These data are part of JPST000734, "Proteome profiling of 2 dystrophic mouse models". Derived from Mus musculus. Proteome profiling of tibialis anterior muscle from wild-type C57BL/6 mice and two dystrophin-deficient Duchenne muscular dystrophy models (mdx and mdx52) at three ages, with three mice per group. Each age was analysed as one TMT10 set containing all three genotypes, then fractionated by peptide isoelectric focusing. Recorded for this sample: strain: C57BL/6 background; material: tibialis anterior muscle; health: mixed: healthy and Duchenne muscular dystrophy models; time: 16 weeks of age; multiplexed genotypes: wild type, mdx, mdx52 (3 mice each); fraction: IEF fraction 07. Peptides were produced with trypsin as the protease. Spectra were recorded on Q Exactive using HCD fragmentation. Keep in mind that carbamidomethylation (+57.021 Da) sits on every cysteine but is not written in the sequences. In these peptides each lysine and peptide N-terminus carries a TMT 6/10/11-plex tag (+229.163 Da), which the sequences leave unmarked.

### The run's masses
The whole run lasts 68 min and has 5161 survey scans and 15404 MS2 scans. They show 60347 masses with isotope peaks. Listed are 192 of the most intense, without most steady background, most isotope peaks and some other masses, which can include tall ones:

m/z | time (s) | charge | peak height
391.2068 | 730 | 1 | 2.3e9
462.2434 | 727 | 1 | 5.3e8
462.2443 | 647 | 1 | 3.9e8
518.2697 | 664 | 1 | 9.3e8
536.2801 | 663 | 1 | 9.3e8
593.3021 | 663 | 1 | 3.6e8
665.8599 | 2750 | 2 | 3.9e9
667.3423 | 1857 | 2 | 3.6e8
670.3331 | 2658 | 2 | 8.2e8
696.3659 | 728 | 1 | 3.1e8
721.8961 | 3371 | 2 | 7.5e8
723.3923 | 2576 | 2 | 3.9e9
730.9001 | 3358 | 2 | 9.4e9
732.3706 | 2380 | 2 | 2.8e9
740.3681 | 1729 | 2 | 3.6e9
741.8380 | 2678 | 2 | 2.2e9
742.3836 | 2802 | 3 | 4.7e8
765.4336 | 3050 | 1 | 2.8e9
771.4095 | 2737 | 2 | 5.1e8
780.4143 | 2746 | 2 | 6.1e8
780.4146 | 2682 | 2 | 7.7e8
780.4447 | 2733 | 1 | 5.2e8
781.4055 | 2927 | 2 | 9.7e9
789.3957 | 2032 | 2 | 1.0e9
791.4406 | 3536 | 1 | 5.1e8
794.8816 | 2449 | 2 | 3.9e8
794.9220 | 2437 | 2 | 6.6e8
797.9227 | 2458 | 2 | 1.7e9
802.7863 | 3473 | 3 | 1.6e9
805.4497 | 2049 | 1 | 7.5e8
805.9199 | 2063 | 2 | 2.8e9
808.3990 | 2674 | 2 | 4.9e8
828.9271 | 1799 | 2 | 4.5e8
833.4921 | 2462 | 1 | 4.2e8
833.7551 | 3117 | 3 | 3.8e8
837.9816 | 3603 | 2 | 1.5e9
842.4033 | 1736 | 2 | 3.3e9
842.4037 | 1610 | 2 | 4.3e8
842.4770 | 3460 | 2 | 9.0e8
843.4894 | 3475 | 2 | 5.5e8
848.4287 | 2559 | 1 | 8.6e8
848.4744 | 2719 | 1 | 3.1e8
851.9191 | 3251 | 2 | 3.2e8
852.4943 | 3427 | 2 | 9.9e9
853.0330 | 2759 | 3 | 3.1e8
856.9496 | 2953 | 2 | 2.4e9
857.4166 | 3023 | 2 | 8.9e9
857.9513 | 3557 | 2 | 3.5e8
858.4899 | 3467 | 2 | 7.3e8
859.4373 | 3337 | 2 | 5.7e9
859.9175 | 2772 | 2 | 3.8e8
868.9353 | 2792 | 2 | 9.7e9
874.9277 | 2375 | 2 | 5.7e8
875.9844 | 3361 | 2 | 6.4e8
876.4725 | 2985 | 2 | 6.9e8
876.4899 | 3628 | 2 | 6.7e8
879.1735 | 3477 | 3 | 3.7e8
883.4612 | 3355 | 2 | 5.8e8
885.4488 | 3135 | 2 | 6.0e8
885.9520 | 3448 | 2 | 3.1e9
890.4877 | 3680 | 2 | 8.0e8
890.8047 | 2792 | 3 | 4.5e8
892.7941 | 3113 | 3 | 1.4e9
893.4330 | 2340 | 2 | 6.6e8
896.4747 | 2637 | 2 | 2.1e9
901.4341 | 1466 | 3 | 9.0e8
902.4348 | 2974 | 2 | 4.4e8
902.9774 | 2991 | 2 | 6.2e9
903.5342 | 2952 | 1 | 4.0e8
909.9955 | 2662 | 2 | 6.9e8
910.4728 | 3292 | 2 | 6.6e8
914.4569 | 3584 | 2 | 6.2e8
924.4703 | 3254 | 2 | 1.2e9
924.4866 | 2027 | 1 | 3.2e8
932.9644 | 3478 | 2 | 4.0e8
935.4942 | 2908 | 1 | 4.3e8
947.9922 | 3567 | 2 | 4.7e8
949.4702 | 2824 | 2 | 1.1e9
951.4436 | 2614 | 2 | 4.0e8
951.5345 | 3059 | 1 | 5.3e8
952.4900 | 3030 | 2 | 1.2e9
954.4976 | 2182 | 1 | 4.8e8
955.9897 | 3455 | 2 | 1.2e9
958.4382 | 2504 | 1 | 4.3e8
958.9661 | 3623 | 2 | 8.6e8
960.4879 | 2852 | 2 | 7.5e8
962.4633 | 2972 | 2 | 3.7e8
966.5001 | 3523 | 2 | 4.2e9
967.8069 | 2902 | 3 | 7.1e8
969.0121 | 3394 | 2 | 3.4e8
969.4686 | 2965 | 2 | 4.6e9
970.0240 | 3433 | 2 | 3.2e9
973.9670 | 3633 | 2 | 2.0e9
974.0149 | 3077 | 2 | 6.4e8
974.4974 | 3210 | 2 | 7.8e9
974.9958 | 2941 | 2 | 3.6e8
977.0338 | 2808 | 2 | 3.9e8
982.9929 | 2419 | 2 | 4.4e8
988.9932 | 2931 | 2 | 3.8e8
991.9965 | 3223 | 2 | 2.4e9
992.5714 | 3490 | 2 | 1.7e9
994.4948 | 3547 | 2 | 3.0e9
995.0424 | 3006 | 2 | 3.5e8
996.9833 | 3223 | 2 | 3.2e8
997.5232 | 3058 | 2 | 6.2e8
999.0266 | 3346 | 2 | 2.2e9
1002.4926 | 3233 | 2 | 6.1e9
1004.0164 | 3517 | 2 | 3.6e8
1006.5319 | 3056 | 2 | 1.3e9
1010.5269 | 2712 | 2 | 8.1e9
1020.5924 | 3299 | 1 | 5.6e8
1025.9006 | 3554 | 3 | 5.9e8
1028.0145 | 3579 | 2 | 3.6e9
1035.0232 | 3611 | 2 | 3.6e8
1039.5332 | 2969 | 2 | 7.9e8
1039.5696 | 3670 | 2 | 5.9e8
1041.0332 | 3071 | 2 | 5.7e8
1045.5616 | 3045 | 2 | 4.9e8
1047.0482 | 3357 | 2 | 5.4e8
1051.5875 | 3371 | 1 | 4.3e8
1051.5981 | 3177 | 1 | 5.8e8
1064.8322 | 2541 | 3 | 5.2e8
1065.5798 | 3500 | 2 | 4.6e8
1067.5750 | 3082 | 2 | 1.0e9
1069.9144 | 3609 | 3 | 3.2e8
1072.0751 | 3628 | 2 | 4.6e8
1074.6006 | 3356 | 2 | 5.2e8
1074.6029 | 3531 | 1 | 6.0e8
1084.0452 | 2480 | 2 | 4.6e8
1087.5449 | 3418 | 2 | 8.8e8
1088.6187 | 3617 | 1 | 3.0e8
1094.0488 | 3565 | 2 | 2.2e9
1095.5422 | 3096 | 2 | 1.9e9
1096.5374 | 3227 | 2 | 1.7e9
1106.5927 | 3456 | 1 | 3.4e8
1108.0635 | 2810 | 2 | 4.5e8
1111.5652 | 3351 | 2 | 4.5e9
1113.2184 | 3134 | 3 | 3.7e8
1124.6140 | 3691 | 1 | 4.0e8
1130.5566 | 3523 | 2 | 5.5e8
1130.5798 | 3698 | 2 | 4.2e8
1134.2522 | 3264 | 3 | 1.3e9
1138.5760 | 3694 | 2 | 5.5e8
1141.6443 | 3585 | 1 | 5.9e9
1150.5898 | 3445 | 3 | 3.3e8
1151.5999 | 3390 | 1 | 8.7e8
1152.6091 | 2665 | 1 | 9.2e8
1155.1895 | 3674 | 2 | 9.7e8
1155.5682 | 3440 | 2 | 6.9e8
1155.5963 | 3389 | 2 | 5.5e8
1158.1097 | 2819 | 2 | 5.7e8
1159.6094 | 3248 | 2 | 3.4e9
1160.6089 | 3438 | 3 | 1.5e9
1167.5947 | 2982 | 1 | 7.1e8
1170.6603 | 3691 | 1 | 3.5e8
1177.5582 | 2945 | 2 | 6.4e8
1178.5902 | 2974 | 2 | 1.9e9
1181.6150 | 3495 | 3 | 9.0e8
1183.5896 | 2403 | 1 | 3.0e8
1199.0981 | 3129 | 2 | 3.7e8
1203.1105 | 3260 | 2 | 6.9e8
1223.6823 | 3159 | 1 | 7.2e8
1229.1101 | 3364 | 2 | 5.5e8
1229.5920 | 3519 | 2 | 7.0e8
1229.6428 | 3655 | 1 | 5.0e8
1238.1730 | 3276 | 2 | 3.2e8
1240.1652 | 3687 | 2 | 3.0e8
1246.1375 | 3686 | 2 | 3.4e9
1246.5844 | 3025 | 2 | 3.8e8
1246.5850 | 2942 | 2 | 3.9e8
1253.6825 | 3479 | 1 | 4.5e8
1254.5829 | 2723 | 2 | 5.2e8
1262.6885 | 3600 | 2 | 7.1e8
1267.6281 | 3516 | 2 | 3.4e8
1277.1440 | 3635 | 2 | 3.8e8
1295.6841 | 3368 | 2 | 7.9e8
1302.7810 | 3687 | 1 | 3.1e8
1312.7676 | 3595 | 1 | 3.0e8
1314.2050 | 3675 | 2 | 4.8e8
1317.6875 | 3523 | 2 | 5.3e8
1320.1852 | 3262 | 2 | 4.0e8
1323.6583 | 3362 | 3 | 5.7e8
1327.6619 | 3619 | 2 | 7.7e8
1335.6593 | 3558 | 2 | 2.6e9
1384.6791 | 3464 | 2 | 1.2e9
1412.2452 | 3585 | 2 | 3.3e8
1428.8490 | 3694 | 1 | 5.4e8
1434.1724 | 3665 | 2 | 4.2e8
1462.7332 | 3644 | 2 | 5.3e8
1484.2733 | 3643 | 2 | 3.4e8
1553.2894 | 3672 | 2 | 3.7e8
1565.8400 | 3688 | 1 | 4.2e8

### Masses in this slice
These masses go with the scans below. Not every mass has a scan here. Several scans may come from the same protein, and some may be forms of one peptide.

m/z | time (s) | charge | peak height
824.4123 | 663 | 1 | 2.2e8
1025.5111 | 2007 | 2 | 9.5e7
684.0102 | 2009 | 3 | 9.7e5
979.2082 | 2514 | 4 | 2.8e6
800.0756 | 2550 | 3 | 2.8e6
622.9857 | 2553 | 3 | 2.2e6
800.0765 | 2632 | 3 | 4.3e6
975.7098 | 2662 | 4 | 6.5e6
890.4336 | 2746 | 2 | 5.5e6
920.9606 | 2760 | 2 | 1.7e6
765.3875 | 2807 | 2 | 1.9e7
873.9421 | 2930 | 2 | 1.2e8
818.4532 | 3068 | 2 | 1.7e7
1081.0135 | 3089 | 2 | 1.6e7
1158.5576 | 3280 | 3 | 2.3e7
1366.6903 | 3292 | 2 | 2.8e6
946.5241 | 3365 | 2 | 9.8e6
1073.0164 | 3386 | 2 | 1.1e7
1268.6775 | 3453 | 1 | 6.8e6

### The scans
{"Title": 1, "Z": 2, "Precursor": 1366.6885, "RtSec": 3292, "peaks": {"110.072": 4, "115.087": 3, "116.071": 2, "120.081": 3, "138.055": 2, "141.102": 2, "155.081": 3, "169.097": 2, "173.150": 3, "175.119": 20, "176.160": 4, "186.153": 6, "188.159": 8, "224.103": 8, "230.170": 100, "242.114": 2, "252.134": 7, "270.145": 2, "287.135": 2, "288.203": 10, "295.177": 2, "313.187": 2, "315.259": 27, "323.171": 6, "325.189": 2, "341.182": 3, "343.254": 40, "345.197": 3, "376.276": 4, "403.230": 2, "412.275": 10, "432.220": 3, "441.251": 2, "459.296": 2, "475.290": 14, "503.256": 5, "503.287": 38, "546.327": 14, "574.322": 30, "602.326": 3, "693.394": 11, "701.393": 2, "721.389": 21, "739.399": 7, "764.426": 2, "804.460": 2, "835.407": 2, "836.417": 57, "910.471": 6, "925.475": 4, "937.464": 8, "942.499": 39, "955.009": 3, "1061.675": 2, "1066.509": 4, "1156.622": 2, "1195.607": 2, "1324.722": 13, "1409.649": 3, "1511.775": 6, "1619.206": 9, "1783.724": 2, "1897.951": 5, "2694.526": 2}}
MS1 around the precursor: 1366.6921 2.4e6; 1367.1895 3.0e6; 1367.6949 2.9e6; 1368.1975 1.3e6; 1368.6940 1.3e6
Putative IDs:
1) ICAFN[+0.9840]TEGVGEPATIPGSVVAQER (confidence 99%)
Source protein: Titin (Ttn, A2ASS6)
What each peak is:
230.170: tag ion
836.417: b5
343.254: b1
942.499: y9
503.287: b2
574.322: b3
315.259: a1
721.389: b4
175.119: y1
546.327: a3
475.290: a2
1324.722: y13
693.394: a4
937.464: b6
224.103: int(PGS-H2O)
252.134: int(PAT-H2O)
503.256: y4
925.475: y9-NH3
1066.509: b7
155.081: int(PG)
432.220: y3
602.326: y5
120.081: imm F
341.182: int(PGSV)
169.097: int(PA)
141.102: int(PA-CO)
701.393: y6
270.145: int(PAT)
242.114: int(PGS)
287.135: y2-NH3
1156.622: y11

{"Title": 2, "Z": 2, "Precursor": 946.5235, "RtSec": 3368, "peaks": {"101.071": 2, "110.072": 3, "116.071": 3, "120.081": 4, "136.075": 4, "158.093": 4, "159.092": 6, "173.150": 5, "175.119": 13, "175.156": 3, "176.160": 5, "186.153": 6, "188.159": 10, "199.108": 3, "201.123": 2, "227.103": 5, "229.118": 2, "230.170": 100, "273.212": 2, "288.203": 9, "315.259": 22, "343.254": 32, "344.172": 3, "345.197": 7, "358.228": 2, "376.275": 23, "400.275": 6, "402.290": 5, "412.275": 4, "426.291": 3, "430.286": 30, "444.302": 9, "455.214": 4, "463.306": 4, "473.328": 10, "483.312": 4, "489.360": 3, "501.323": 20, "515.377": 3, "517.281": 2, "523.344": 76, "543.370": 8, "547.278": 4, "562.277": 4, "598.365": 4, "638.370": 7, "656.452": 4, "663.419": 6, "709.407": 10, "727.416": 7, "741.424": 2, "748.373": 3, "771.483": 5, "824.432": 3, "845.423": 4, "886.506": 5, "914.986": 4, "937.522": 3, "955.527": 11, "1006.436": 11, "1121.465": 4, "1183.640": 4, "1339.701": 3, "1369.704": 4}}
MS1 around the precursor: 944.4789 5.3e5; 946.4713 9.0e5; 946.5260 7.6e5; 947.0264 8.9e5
Putative IDs:
1) LSAPELDIDAN[+0.9840]FK (confidence 99%)
Source protein: Titin (Ttn, A2ASS6)
What each peak is:
230.170: tag ion
523.344: y2
343.254: b1
430.286: b2
376.275: y1
315.259: a1
501.323: b3
955.527: b7
473.328: a3
709.407: y4
638.370: y3
727.416: b5
402.290: a2
227.103: int(PE)
1183.640: b9
483.312: b3-H2O
1369.704: b11
412.275: b2-H2O
455.214: int(PELD)
120.081: imm F
937.522: y6
199.108: int(PE-CO)
824.432: y5
201.123: int(LD-CO)
229.118: int(LD)

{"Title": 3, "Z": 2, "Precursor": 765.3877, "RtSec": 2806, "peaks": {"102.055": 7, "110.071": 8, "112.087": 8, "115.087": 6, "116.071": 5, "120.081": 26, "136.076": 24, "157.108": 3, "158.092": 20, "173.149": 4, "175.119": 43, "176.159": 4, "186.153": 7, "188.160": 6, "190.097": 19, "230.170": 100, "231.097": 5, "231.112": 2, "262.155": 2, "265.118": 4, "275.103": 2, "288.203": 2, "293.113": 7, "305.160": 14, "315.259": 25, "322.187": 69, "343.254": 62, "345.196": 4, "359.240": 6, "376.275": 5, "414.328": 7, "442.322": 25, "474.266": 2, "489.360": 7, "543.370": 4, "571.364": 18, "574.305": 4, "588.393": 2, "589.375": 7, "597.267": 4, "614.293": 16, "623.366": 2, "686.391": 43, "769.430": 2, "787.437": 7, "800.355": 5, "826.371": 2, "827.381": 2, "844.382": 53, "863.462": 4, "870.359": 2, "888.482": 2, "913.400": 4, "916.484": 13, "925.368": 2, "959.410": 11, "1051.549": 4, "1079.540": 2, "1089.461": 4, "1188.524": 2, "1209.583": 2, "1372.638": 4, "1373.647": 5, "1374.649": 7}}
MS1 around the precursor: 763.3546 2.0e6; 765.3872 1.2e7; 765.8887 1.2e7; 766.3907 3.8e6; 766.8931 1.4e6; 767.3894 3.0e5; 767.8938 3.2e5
Putative IDs:
1) LVEN[+0.9840]TEYEFR (confidence 99%)
Source protein: Titin (Ttn, A2ASS6)
What each peak is:
230.170: tag ion
322.187: y2
343.254: b1
844.382: y6
175.119: y1
686.391: b4
120.081: imm F
315.259: a1
442.322: b2
136.076: imm Y
158.092: y1-NH3
571.364: b3
614.293: y4
305.160: y2-NH3
916.484: b6
959.410: y7
112.087: imm R-NH3
102.055: imm E
414.328: a2
787.437: b5
293.113: int(EY)
231.097: int(TE)
265.118: int(EY-CO)
597.267: y4-NH3
1051.549: a7
543.370: a3
157.108: y1-H2O
275.103: int(EY-H2O)
1079.540: b7
827.381: y6-H2O isotope
826.371: y6-H2O
769.430: b5-H2O
888.482: a6

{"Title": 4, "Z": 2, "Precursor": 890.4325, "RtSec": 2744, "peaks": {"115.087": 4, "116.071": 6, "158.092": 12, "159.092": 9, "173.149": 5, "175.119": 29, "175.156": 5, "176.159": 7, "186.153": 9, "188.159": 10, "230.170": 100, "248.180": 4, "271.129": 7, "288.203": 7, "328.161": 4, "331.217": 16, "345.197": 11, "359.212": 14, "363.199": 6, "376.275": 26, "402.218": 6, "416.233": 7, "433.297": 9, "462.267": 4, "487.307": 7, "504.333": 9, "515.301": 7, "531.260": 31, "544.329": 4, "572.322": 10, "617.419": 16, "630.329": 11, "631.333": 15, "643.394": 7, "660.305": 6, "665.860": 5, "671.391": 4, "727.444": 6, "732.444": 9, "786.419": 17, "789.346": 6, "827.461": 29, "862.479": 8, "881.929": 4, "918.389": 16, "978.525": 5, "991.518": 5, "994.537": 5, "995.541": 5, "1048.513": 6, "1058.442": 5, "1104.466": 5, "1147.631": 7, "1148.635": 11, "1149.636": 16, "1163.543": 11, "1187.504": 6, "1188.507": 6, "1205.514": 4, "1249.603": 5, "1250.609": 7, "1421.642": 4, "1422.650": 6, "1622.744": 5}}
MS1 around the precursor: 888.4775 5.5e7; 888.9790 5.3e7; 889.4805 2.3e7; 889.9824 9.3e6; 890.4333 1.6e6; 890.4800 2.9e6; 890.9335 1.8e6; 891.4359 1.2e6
Putative IDs:
1) Q[+0.9840]GDEEEWTIVSTR (confidence 99%)
Source protein: Titin (Ttn, A2ASS6)
What each peak is:
230.170: tag ion
531.260: b3
175.119: y1
331.217: a1
918.389: b6
359.212: b1
158.092: y1-NH3
159.092: imm W
862.479: y7
416.233: b2
789.346: b5
363.199: y3
1422.650: y12 isotope
660.305: b4
1188.507: b8-H2O isotope
1187.504: b8-H2O
991.518: y8
1104.466: b7
1249.603: y10
462.267: y4
1205.514: b8
1421.642: y12

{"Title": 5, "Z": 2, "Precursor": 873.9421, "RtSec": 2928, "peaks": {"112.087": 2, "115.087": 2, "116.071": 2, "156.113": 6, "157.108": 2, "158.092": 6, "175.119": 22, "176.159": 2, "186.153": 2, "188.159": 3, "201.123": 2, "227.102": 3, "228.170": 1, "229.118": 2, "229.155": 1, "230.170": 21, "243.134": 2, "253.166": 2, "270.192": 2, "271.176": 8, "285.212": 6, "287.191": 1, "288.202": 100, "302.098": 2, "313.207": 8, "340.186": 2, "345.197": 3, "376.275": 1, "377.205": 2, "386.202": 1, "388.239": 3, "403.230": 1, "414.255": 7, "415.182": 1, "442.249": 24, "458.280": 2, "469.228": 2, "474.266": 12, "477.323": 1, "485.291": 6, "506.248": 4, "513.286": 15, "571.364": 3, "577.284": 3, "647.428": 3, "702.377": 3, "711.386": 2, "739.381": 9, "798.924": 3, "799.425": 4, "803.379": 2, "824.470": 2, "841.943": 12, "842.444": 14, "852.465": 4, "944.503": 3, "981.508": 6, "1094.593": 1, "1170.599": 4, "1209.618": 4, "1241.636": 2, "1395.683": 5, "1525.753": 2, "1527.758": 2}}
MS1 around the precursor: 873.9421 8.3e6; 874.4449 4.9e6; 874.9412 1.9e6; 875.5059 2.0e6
Putative IDs:
1) M[+15.9949]EAPEIELDADLR (confidence 99%)
Source protein: Titin (Ttn, A2ASS6)
What each peak is:
288.202: y2
442.249: b2-CH4SO
175.119: y1
230.170: tag ion
513.286: b3-CH4SO
842.444: parent-CH4SO++ isotope
841.943: parent-CH4SO++
474.266: y4
739.381: b5-CH4SO
271.176: y2-NH3
158.092: y1-NH3
981.508: b7-CH4SO
1395.683: b11-CH4SO
852.465: b6-CH4SO
1170.599: y10
1209.618: b9-CH4SO
506.248: b2
227.102: int(PE)
702.377: y6
944.503: y8
577.284: b3
1241.636: y11
112.087: imm R-NH3
803.379: b5
201.123: int(LD-CO)
469.228: int(PEIE)
157.108: y1-H2O
243.134: int(EI)
377.205: b1
340.186: int(PEI)
229.118: int(LD)
302.098: int(DAD)
270.192: y2-H2O
386.202: y3-NH3
403.230: y3
1094.593: b8-CH4SO
415.182: int(LDAD)

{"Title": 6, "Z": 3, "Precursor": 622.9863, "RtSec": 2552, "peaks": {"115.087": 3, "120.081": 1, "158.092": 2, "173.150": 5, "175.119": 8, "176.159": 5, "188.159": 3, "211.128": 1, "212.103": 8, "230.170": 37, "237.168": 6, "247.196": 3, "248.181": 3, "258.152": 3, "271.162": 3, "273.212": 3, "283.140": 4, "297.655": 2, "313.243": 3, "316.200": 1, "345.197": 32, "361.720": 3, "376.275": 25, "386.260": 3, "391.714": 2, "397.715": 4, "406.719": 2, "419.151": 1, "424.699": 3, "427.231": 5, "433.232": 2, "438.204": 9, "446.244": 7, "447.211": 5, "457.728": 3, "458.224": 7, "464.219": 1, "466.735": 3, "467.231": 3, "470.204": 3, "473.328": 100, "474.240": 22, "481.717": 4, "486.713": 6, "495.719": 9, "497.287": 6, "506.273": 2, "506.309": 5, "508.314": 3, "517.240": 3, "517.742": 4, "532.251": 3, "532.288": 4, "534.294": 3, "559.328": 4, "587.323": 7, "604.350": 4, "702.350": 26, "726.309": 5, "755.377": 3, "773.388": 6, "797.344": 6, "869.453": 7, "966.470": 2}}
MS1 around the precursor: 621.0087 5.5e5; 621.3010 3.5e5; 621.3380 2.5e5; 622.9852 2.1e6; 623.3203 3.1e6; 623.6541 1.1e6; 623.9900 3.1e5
Putative IDs:
1) DEIDAPNASLDPK, carrying an aluminium ion in place of three protons (+23.958 Da) at an undetermined site (confidence 90%)
Source protein: Titin (Ttn, A2ASS6)
What each peak is:
473.328: y2
230.170: tag ion
345.197: b1
702.350: b4
376.275: y1
474.240: b2
212.103: int(PN)
446.244: a2
587.323: b3
237.168: y2++
773.388: b5
397.715: y5-H2O++
559.328: a3
283.140: int(APN)
755.377: b5-H2O
297.655: y3-H2O++
966.470: b7-H2O
406.719: y5++
433.232: y6-H2O++

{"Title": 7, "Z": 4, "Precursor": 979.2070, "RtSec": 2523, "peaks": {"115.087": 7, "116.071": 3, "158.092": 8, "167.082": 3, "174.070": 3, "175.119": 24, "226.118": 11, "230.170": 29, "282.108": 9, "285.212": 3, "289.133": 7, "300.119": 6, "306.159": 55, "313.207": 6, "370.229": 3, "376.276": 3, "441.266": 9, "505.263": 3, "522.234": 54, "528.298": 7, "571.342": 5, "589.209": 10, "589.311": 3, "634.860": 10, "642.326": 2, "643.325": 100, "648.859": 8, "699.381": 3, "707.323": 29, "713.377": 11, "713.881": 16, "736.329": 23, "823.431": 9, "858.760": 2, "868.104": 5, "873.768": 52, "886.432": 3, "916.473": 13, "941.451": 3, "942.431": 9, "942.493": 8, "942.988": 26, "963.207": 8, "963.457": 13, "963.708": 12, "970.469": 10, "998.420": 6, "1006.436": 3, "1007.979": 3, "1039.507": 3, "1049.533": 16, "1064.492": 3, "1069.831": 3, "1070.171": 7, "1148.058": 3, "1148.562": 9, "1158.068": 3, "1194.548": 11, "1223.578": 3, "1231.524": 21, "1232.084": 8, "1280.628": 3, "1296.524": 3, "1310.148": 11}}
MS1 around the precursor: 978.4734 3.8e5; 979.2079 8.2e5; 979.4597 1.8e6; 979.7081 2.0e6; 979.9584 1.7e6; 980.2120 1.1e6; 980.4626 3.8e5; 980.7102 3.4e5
Putative IDs:
1) M[+15.9949]GASDPSDSSDPQVAKEREEEPVFDVDSEMR (confidence 90%)
Source protein: Titin (Ttn, A2ASS6)
What each peak is:
643.325: b5-CH4SO
306.159: y2
522.234: y4
873.768: y20+++
230.170: tag ion
707.323: b5
175.119: y1
736.329: y6
1231.524: b11-CH4SO
963.457: parent-CH4SO++++ isotope
963.708: parent-CH4SO++++ 2nd isotope
1194.548: y10
1310.148: y20++
589.209: int(PSDSSD)
282.108: int(SDP-H2O)
441.266: b3-CH4SO
942.431: b8-CH4SO
158.092: y1-NH3
963.207: parent-CH4SO++++
289.133: y2-NH3
1070.171: y26+++ isotope
528.298: b4-CH4SO
300.119: int(SDP)
998.420: y8
505.263: b3
1158.068: b18-H2O++
370.229: b2-CH4SO
1069.831: y26+++
1006.436: b8
1148.058: y17++

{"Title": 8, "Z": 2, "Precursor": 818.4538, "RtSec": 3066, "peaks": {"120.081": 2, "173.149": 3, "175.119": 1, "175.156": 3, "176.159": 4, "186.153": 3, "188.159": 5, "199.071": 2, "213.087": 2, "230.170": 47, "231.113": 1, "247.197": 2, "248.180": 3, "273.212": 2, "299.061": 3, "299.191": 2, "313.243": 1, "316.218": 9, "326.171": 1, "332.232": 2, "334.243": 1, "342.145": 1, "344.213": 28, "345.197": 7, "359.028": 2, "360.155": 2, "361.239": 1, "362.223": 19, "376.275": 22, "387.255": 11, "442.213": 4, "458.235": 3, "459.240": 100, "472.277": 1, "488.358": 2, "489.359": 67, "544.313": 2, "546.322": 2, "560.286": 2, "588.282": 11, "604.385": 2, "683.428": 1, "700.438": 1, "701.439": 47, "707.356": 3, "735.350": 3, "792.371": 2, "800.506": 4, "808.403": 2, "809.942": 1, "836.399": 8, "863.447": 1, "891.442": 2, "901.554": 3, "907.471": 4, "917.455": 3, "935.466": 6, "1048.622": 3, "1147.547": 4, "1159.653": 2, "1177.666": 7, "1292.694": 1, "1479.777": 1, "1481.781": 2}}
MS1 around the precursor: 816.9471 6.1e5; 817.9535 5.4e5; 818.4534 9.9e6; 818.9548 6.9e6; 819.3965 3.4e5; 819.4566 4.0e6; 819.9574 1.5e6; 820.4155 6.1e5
Putative IDs:
1) NN[+0.9840]EFTVPDLK (confidence 98%)
Source protein: Titin (Ttn, A2ASS6)
What each peak is:
459.240: b2
489.359: y2
230.170: tag ion
701.439: y4
344.213: b1
376.275: y1
588.282: b3
316.218: a1
836.399: b5
1177.666: y8
935.466: b6
800.506: y5
907.471: a6
1147.547: b8
442.213: b2-NH3
735.350: b4
917.455: b6-H2O
1048.622: y7
901.554: y6
707.356: a4
213.087: int(PD)
808.403: a5
604.385: y3
1159.653: y8-H2O
560.286: a3
120.081: imm F
683.428: y4-H2O
1292.694: y9
809.942: parent-NH3++
326.171: int(PDL)

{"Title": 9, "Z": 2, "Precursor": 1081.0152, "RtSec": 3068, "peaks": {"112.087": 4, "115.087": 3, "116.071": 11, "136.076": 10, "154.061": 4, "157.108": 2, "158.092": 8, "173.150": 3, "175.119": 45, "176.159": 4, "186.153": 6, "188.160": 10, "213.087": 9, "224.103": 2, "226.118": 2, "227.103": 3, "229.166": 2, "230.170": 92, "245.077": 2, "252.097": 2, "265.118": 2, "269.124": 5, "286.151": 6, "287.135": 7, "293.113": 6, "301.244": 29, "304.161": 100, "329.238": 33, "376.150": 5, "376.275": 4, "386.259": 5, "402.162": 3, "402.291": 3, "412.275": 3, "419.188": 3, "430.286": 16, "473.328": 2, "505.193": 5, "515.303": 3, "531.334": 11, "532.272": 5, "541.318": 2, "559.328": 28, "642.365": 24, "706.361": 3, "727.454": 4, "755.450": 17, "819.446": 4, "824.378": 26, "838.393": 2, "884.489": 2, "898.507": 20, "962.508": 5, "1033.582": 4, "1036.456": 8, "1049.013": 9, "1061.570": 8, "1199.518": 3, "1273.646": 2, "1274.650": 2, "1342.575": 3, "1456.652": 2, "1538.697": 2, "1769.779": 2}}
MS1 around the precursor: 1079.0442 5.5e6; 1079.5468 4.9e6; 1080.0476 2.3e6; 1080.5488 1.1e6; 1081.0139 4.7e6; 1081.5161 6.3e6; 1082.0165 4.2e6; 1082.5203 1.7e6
Putative IDs:
1) VTEM[+15.9949]LE[+14.0157]YPDYELDER (confidence 90%)
Source protein: Titin (Ttn, A2ASS6)
What each peak is:
304.161: y2
230.170: tag ion
175.119: y1
329.238: b1
301.244: a1
559.328: b3
824.378: y6
642.365: b4-CH4SO
898.507: b6-CH4SO
755.450: b5-CH4SO
430.286: b2
531.334: a3
136.076: imm Y
213.087: int(PD)
1049.013: parent-CH4SO++
1036.456: y8
1061.570: b7-CH4SO
158.092: y1-NH3
287.135: y2-NH3
286.151: y2-H2O
293.113: int(YE)
376.150: int(YPD)
532.272: y4
962.508: b6
505.193: int(PDYE)
819.446: b5
112.087: imm R-NH3
402.162: y3-NH3
706.361: b4
412.275: b2-H2O
1199.518: y9
402.291: a2
419.188: y3
1342.575: y10
1538.697: y12-CH4SO
541.318: b3-H2O
265.118: int(YE-CO)
245.077: int(DE)
157.108: y1-H2O
1274.650: b9-CH4SO isotope
1273.646: b9-CH4SO

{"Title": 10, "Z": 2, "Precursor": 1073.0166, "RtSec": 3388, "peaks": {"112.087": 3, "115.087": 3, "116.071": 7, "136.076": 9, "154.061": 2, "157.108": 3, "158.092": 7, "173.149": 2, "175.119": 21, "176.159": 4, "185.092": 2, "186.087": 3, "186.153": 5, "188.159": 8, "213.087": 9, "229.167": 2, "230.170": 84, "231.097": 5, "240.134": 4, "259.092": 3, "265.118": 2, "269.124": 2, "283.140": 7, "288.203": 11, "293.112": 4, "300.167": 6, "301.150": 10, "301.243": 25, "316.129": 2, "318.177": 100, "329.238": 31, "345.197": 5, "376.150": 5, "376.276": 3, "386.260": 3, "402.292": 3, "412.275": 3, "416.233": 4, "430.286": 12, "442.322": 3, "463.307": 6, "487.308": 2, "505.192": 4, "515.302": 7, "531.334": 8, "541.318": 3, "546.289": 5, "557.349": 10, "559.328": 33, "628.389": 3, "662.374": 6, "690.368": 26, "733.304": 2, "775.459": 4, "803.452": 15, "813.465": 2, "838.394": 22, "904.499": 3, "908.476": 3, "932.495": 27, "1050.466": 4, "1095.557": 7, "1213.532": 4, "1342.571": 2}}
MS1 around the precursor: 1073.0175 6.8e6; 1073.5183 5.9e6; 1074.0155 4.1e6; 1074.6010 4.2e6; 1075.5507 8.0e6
Compared with scan 9, this peptide measures about 16.00 Da lighter. The peaks in common include that scan's b1, b2, b3, y1 and y10. Moved by the same mass: scan 9's b4 to 690.368, b5 to 803.452.
Putative IDs:
1) VTEMLEYPDYELDE[+14.0157]R (confidence 90%)
Source protein: Titin (Ttn, A2ASS6)
What each peak is:
318.177: y2
230.170: tag ion
559.328: b3
329.238: b1
932.495: b6
690.368: b4
301.243: a1
838.394: y6
175.119: y1
803.452: b5
430.286: b2
301.150: y2-NH3
136.076: imm Y
213.087: int(PD)
531.334: a3
158.092: y1-NH3
1095.557: b7
300.167: y2-H2O
662.374: a4
546.289: y4
231.097: int(TE)
376.150: int(YPD)
1213.532: y9
1050.466: y8
505.192: int(EYPD)
293.112: int(EY)
775.459: a5
112.087: imm R-NH3
402.292: a2
541.318: b3-H2O
157.108: y1-H2O
904.499: a6
259.092: int(DE[+14.0157])
412.275: b2-H2O
185.092: int(PD-CO)
265.118: int(EY-CO)
733.304: int(PDYELD)
1342.571: y10

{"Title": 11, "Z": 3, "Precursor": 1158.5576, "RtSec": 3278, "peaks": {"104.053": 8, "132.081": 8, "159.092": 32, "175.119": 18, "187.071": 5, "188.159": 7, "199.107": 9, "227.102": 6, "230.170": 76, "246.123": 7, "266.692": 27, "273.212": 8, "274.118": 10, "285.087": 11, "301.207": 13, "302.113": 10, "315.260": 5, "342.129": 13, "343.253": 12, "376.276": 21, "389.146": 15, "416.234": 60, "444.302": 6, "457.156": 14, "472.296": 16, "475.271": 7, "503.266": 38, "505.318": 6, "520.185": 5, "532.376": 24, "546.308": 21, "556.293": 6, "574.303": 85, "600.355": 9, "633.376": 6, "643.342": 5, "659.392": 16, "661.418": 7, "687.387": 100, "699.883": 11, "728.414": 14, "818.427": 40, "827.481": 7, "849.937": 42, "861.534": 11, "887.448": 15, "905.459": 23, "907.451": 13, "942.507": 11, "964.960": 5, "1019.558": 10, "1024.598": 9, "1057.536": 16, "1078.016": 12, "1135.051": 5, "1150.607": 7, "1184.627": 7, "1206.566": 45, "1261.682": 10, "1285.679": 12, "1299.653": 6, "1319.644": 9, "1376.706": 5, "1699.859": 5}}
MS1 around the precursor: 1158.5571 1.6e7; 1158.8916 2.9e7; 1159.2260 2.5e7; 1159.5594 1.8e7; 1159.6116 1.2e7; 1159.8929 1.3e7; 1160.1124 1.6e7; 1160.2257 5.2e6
Putative IDs:
1) ADSAIMSWDIPEDDGGGEITCYSIEKR (confidence 99%)
Source protein: Titin (Ttn, A2ASS6)
What each peak is:
687.387: b5
574.303: b4
230.170: tag ion
416.234: b2
1206.566: b9
849.937: y13++
818.427: b6
503.266: b3
159.092: imm W
266.692: y2++
532.376: y2
905.459: b7
546.308: a4
175.119: y1
659.392: a5
887.448: b7-H2O
389.146: int(SWD)
457.156: int(PEDD)
342.129: int(PED)
907.451: y14++
301.207: b1
1285.679: y8
1078.016: y17++
861.534: y5
699.883: y9++
274.118: int(SW)
302.113: int(WD)
1319.644: b10
1024.598: y6
199.107: int(PE-CO)
273.212: a1
104.053: imm M
1184.627: y7
475.271: a3
246.123: int(SW-CO)
661.418: y3
227.102: int(PE)
556.293: b4-H2O
643.342: y8++
964.960: y15++
187.071: int(GE)
520.185: int(MSWD)

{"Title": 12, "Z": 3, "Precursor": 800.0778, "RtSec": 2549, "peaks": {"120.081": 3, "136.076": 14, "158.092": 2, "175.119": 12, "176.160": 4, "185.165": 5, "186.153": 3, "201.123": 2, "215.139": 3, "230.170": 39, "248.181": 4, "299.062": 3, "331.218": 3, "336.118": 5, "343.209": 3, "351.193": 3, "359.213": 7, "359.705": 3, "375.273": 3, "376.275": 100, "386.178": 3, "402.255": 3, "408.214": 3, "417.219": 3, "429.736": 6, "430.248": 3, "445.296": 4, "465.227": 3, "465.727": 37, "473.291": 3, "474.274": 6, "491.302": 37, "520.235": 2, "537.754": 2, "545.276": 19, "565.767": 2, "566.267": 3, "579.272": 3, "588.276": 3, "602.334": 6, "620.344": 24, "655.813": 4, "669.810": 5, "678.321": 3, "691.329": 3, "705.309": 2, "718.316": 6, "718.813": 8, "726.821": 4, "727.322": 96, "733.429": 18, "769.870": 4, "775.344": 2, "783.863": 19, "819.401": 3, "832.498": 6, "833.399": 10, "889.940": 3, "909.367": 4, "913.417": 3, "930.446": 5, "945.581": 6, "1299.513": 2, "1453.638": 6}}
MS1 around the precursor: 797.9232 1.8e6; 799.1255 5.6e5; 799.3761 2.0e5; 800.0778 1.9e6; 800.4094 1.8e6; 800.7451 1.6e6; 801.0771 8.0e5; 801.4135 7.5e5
Putative IDs:
1) EADRNDSGTYDLVLEN[+0.9840]K (confidence 99%)
Source protein: Titin (Ttn, A2ASS6)
What each peak is:
376.275: y1
727.322: b11++
230.170: tag ion
491.302: y2
465.727: b6++
620.344: y3
545.276: b3
783.863: b12++
733.429: y4
136.076: imm Y
833.399: b13++
718.813: b11-NH3++
359.213: b1
945.581: y6
718.316: b11-H2O++
474.274: y2-NH3
602.334: y3-H2O
832.498: y5
1453.638: b11
930.446: b6
669.810: b10++
579.272: b9-H2O++
473.291: y6++
588.276: b9++
351.193: b4++
913.417: b6-NH3
430.248: b2
331.218: a1
889.940: b14++
402.255: a2
408.214: b5++
386.178: int(DRN)
775.344: b12-NH3++
537.754: b8++

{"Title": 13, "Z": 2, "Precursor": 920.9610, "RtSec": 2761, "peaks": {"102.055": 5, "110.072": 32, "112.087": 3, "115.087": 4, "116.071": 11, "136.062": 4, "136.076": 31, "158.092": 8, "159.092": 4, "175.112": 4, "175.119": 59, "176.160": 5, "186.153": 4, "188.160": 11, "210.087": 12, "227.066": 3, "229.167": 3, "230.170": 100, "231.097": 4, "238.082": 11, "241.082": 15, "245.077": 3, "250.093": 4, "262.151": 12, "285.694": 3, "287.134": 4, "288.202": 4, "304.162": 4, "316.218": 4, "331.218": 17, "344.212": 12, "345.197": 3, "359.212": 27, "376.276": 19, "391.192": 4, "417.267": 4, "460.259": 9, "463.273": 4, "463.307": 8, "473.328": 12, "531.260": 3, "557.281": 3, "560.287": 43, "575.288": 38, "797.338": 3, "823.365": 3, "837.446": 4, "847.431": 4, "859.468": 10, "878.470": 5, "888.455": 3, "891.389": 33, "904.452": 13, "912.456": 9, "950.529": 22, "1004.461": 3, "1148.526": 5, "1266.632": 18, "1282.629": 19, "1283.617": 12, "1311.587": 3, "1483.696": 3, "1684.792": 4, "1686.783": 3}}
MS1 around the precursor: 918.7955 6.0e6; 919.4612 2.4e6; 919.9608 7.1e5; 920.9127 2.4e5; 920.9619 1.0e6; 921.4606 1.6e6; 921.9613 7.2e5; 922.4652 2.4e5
Putative IDs:
1) ETDGGSDISGYIIER (confidence 99%)
Source protein: Titin (Ttn, A2ASS6)
What each peak is:
230.170: tag ion
175.119: y1
575.288: b3
891.389: b7
136.076: imm Y
359.212: b1
950.529: y8
1266.632: y12
331.218: a1
460.259: b2
158.092: y1-NH3
102.055: imm E
1148.526: b10
287.134: y2-NH3
837.446: y7
304.162: y2
112.087: imm R-NH3
1311.587: b11
557.281: b3-H2O

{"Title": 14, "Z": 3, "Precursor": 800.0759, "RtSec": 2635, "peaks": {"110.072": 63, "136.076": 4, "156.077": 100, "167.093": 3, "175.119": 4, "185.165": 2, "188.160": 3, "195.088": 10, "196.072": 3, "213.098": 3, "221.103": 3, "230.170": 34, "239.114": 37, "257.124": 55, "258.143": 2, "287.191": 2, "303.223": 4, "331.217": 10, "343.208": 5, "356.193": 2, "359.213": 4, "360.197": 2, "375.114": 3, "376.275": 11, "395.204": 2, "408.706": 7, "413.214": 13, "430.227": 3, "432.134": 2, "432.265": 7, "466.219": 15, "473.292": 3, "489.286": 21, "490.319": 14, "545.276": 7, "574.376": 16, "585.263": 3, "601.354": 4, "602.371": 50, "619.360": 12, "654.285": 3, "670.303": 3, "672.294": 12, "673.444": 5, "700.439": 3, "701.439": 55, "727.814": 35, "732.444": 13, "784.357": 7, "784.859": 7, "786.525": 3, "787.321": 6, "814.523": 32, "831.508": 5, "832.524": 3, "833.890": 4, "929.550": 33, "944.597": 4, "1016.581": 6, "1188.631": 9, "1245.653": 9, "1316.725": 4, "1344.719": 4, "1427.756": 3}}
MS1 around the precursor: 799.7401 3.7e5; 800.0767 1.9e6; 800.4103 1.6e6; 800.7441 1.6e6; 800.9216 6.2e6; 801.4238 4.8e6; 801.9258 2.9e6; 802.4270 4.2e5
The same precursor as scan 12. A modification may sit on another residue here, which would move the fragments between the two sites. Recurring here: that scan's b1, b3 and y1.
Putative IDs:
1) EADRN[+0.9840]DSGTYDLVLENK (confidence 99%)
Source protein: Titin (Ttn, A2ASS6)
What each peak is:
727.814: b11++
230.170: tag ion
466.219: b6++
490.319: y2
732.444: y4
619.360: y3
376.275: y1
331.217: a1
784.859: b12++ isotope
545.276: b3
784.357: b12++
408.706: b5++
831.508: y5
136.076: imm Y
833.890: b13++
359.213: b1
944.597: y6
601.354: y3-H2O
473.292: y2-NH3
670.303: b10++

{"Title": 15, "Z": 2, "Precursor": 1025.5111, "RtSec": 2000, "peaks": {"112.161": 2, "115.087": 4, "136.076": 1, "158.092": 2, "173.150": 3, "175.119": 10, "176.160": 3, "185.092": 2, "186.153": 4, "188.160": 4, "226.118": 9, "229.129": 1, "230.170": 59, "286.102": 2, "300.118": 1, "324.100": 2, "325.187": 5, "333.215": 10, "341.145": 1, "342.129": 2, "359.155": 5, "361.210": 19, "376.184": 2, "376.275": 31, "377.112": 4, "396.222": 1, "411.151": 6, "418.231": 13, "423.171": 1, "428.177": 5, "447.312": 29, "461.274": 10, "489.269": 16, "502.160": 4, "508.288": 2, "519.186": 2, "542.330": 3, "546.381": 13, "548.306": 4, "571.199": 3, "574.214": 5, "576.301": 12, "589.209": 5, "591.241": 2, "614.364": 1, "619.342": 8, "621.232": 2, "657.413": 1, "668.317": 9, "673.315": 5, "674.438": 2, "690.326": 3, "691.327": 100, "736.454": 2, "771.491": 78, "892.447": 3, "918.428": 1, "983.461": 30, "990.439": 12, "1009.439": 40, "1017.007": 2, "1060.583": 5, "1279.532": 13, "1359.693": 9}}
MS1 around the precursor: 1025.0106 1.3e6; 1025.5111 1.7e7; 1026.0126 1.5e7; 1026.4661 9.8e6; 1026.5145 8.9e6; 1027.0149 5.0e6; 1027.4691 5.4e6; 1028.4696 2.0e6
Putative IDs:
1) MGASDPSDSSDPQVAK (confidence 99%)
Source protein: Titin (Ttn, A2ASS6)
What each peak is:
691.327: b5
771.491: y5
230.170: tag ion
376.275: y1
447.312: y2
361.210: b1
489.269: b3
418.231: b2
546.381: y3
1279.532: b11
990.439: b8
576.301: b4
461.274: a3
333.215: a1
226.118: int(PQ)
1359.693: y11
589.209: int(PSDSSD)
428.177: int(SDPQ)
673.315: b5-H2O
325.187: int(PQV)
1060.583: y8
548.306: a4
674.438: y4
1017.007: parent-NH3++
185.092: int(PS)
300.118: int(SDP)
341.145: int(DPQ)
396.222: int(PQVA)
657.413: y4-NH3

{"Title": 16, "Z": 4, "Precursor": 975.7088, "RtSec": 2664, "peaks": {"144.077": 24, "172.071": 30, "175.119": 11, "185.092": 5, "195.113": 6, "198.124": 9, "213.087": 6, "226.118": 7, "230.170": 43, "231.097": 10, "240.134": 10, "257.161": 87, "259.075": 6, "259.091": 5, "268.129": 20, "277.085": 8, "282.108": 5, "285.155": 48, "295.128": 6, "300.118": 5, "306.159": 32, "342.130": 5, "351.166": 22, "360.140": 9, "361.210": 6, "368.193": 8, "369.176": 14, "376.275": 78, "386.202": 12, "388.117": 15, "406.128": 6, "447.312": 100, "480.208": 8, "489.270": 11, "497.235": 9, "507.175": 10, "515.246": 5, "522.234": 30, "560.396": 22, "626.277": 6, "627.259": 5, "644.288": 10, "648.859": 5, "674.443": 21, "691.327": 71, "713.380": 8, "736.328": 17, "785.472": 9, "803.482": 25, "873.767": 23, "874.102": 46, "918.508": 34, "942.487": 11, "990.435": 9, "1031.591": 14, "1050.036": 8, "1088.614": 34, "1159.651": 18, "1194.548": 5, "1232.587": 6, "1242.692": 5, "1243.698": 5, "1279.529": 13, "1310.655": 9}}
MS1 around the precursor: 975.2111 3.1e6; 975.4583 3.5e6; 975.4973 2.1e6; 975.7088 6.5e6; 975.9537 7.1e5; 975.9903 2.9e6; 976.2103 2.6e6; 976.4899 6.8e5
Putative IDs:
1) MGASDPSDSSDPQVAKEREEEPVFDVDSEMR at M+2 (confidence 80%)
2) MGASDPSDSSDPQ[+0.9840]VAKEREEEPVFDVDSEMR at M+1 (confidence 5%)
Source protein: Titin (Ttn, A2ASS6)
What each peak is, taking the likeliest candidate:
691.327: b5
874.102: y20+++ isotope
230.170: tag ion
306.159: y2
522.234: y4
873.767: y20+++
736.328: y6
1279.529: b11
175.119: y1
489.270: b3
990.435: b8
361.210: b1
1194.548: y10

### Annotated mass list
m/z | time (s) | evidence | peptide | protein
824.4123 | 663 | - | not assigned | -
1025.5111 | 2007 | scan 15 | MGASDPSDSSDPQVAK | Ttn
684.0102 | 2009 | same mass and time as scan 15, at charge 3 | MGASDPSDSSDPQVAK | Ttn
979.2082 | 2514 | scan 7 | M[+15.9949]GASDPSDSSDPQVAKEREEEPVFDVDSEMR | Ttn
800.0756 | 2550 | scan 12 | EADRNDSGTYDLVLEN[+0.9840]K | Ttn
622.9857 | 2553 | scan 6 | DEIDAPNASLDPK and an aluminium ion in place of three protons (+23.958 Da), position not fixed by the fragments | Ttn
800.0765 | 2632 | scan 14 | EADRN[+0.9840]DSGTYDLVLENK | Ttn
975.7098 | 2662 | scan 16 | MGASDPSDSSDPQVAKEREEEPVFDVDSEMR at M+2 (uncertain) | Ttn
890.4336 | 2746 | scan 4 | Q[+0.9840]GDEEEWTIVSTR | Ttn
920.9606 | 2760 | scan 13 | ETDGGSDISGYIIER | Ttn
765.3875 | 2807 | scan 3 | LVEN[+0.9840]TEYEFR | Ttn
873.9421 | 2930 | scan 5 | M[+15.9949]EAPEIELDADLR | Ttn
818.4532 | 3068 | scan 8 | NN[+0.9840]EFTVPDLK | Ttn
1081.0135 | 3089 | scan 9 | VTEM[+15.9949]LE[+14.0157]YPDYELDER | Ttn
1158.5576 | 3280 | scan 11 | ADSAIMSWDIPEDDGGGEITCYSIEKR | Ttn
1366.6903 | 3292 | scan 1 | ICAFN[+0.9840]TEGVGEPATIPGSVVAQER | Ttn
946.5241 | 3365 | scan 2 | LSAPELDIDAN[+0.9840]FK | Ttn
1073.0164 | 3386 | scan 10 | VTEMLEYPDYELDE[+14.0157]R | Ttn
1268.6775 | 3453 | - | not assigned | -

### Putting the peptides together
- Scans 1, 2, 3, 4, 5, 6, 7, 8, 9, 10, 11, 12, 13, 14, 15 and 16: 13 peptides of Titin (Ttn, A2ASS6). These scans cover residues 26489-26501, 26867-26903, 27796-27810, 27952-27982, 28996-29008, 29460-29486, 30141-30153, 30397-30406, 31188-31197, 31916-31930 and 31985-32001 of its 35213 residues.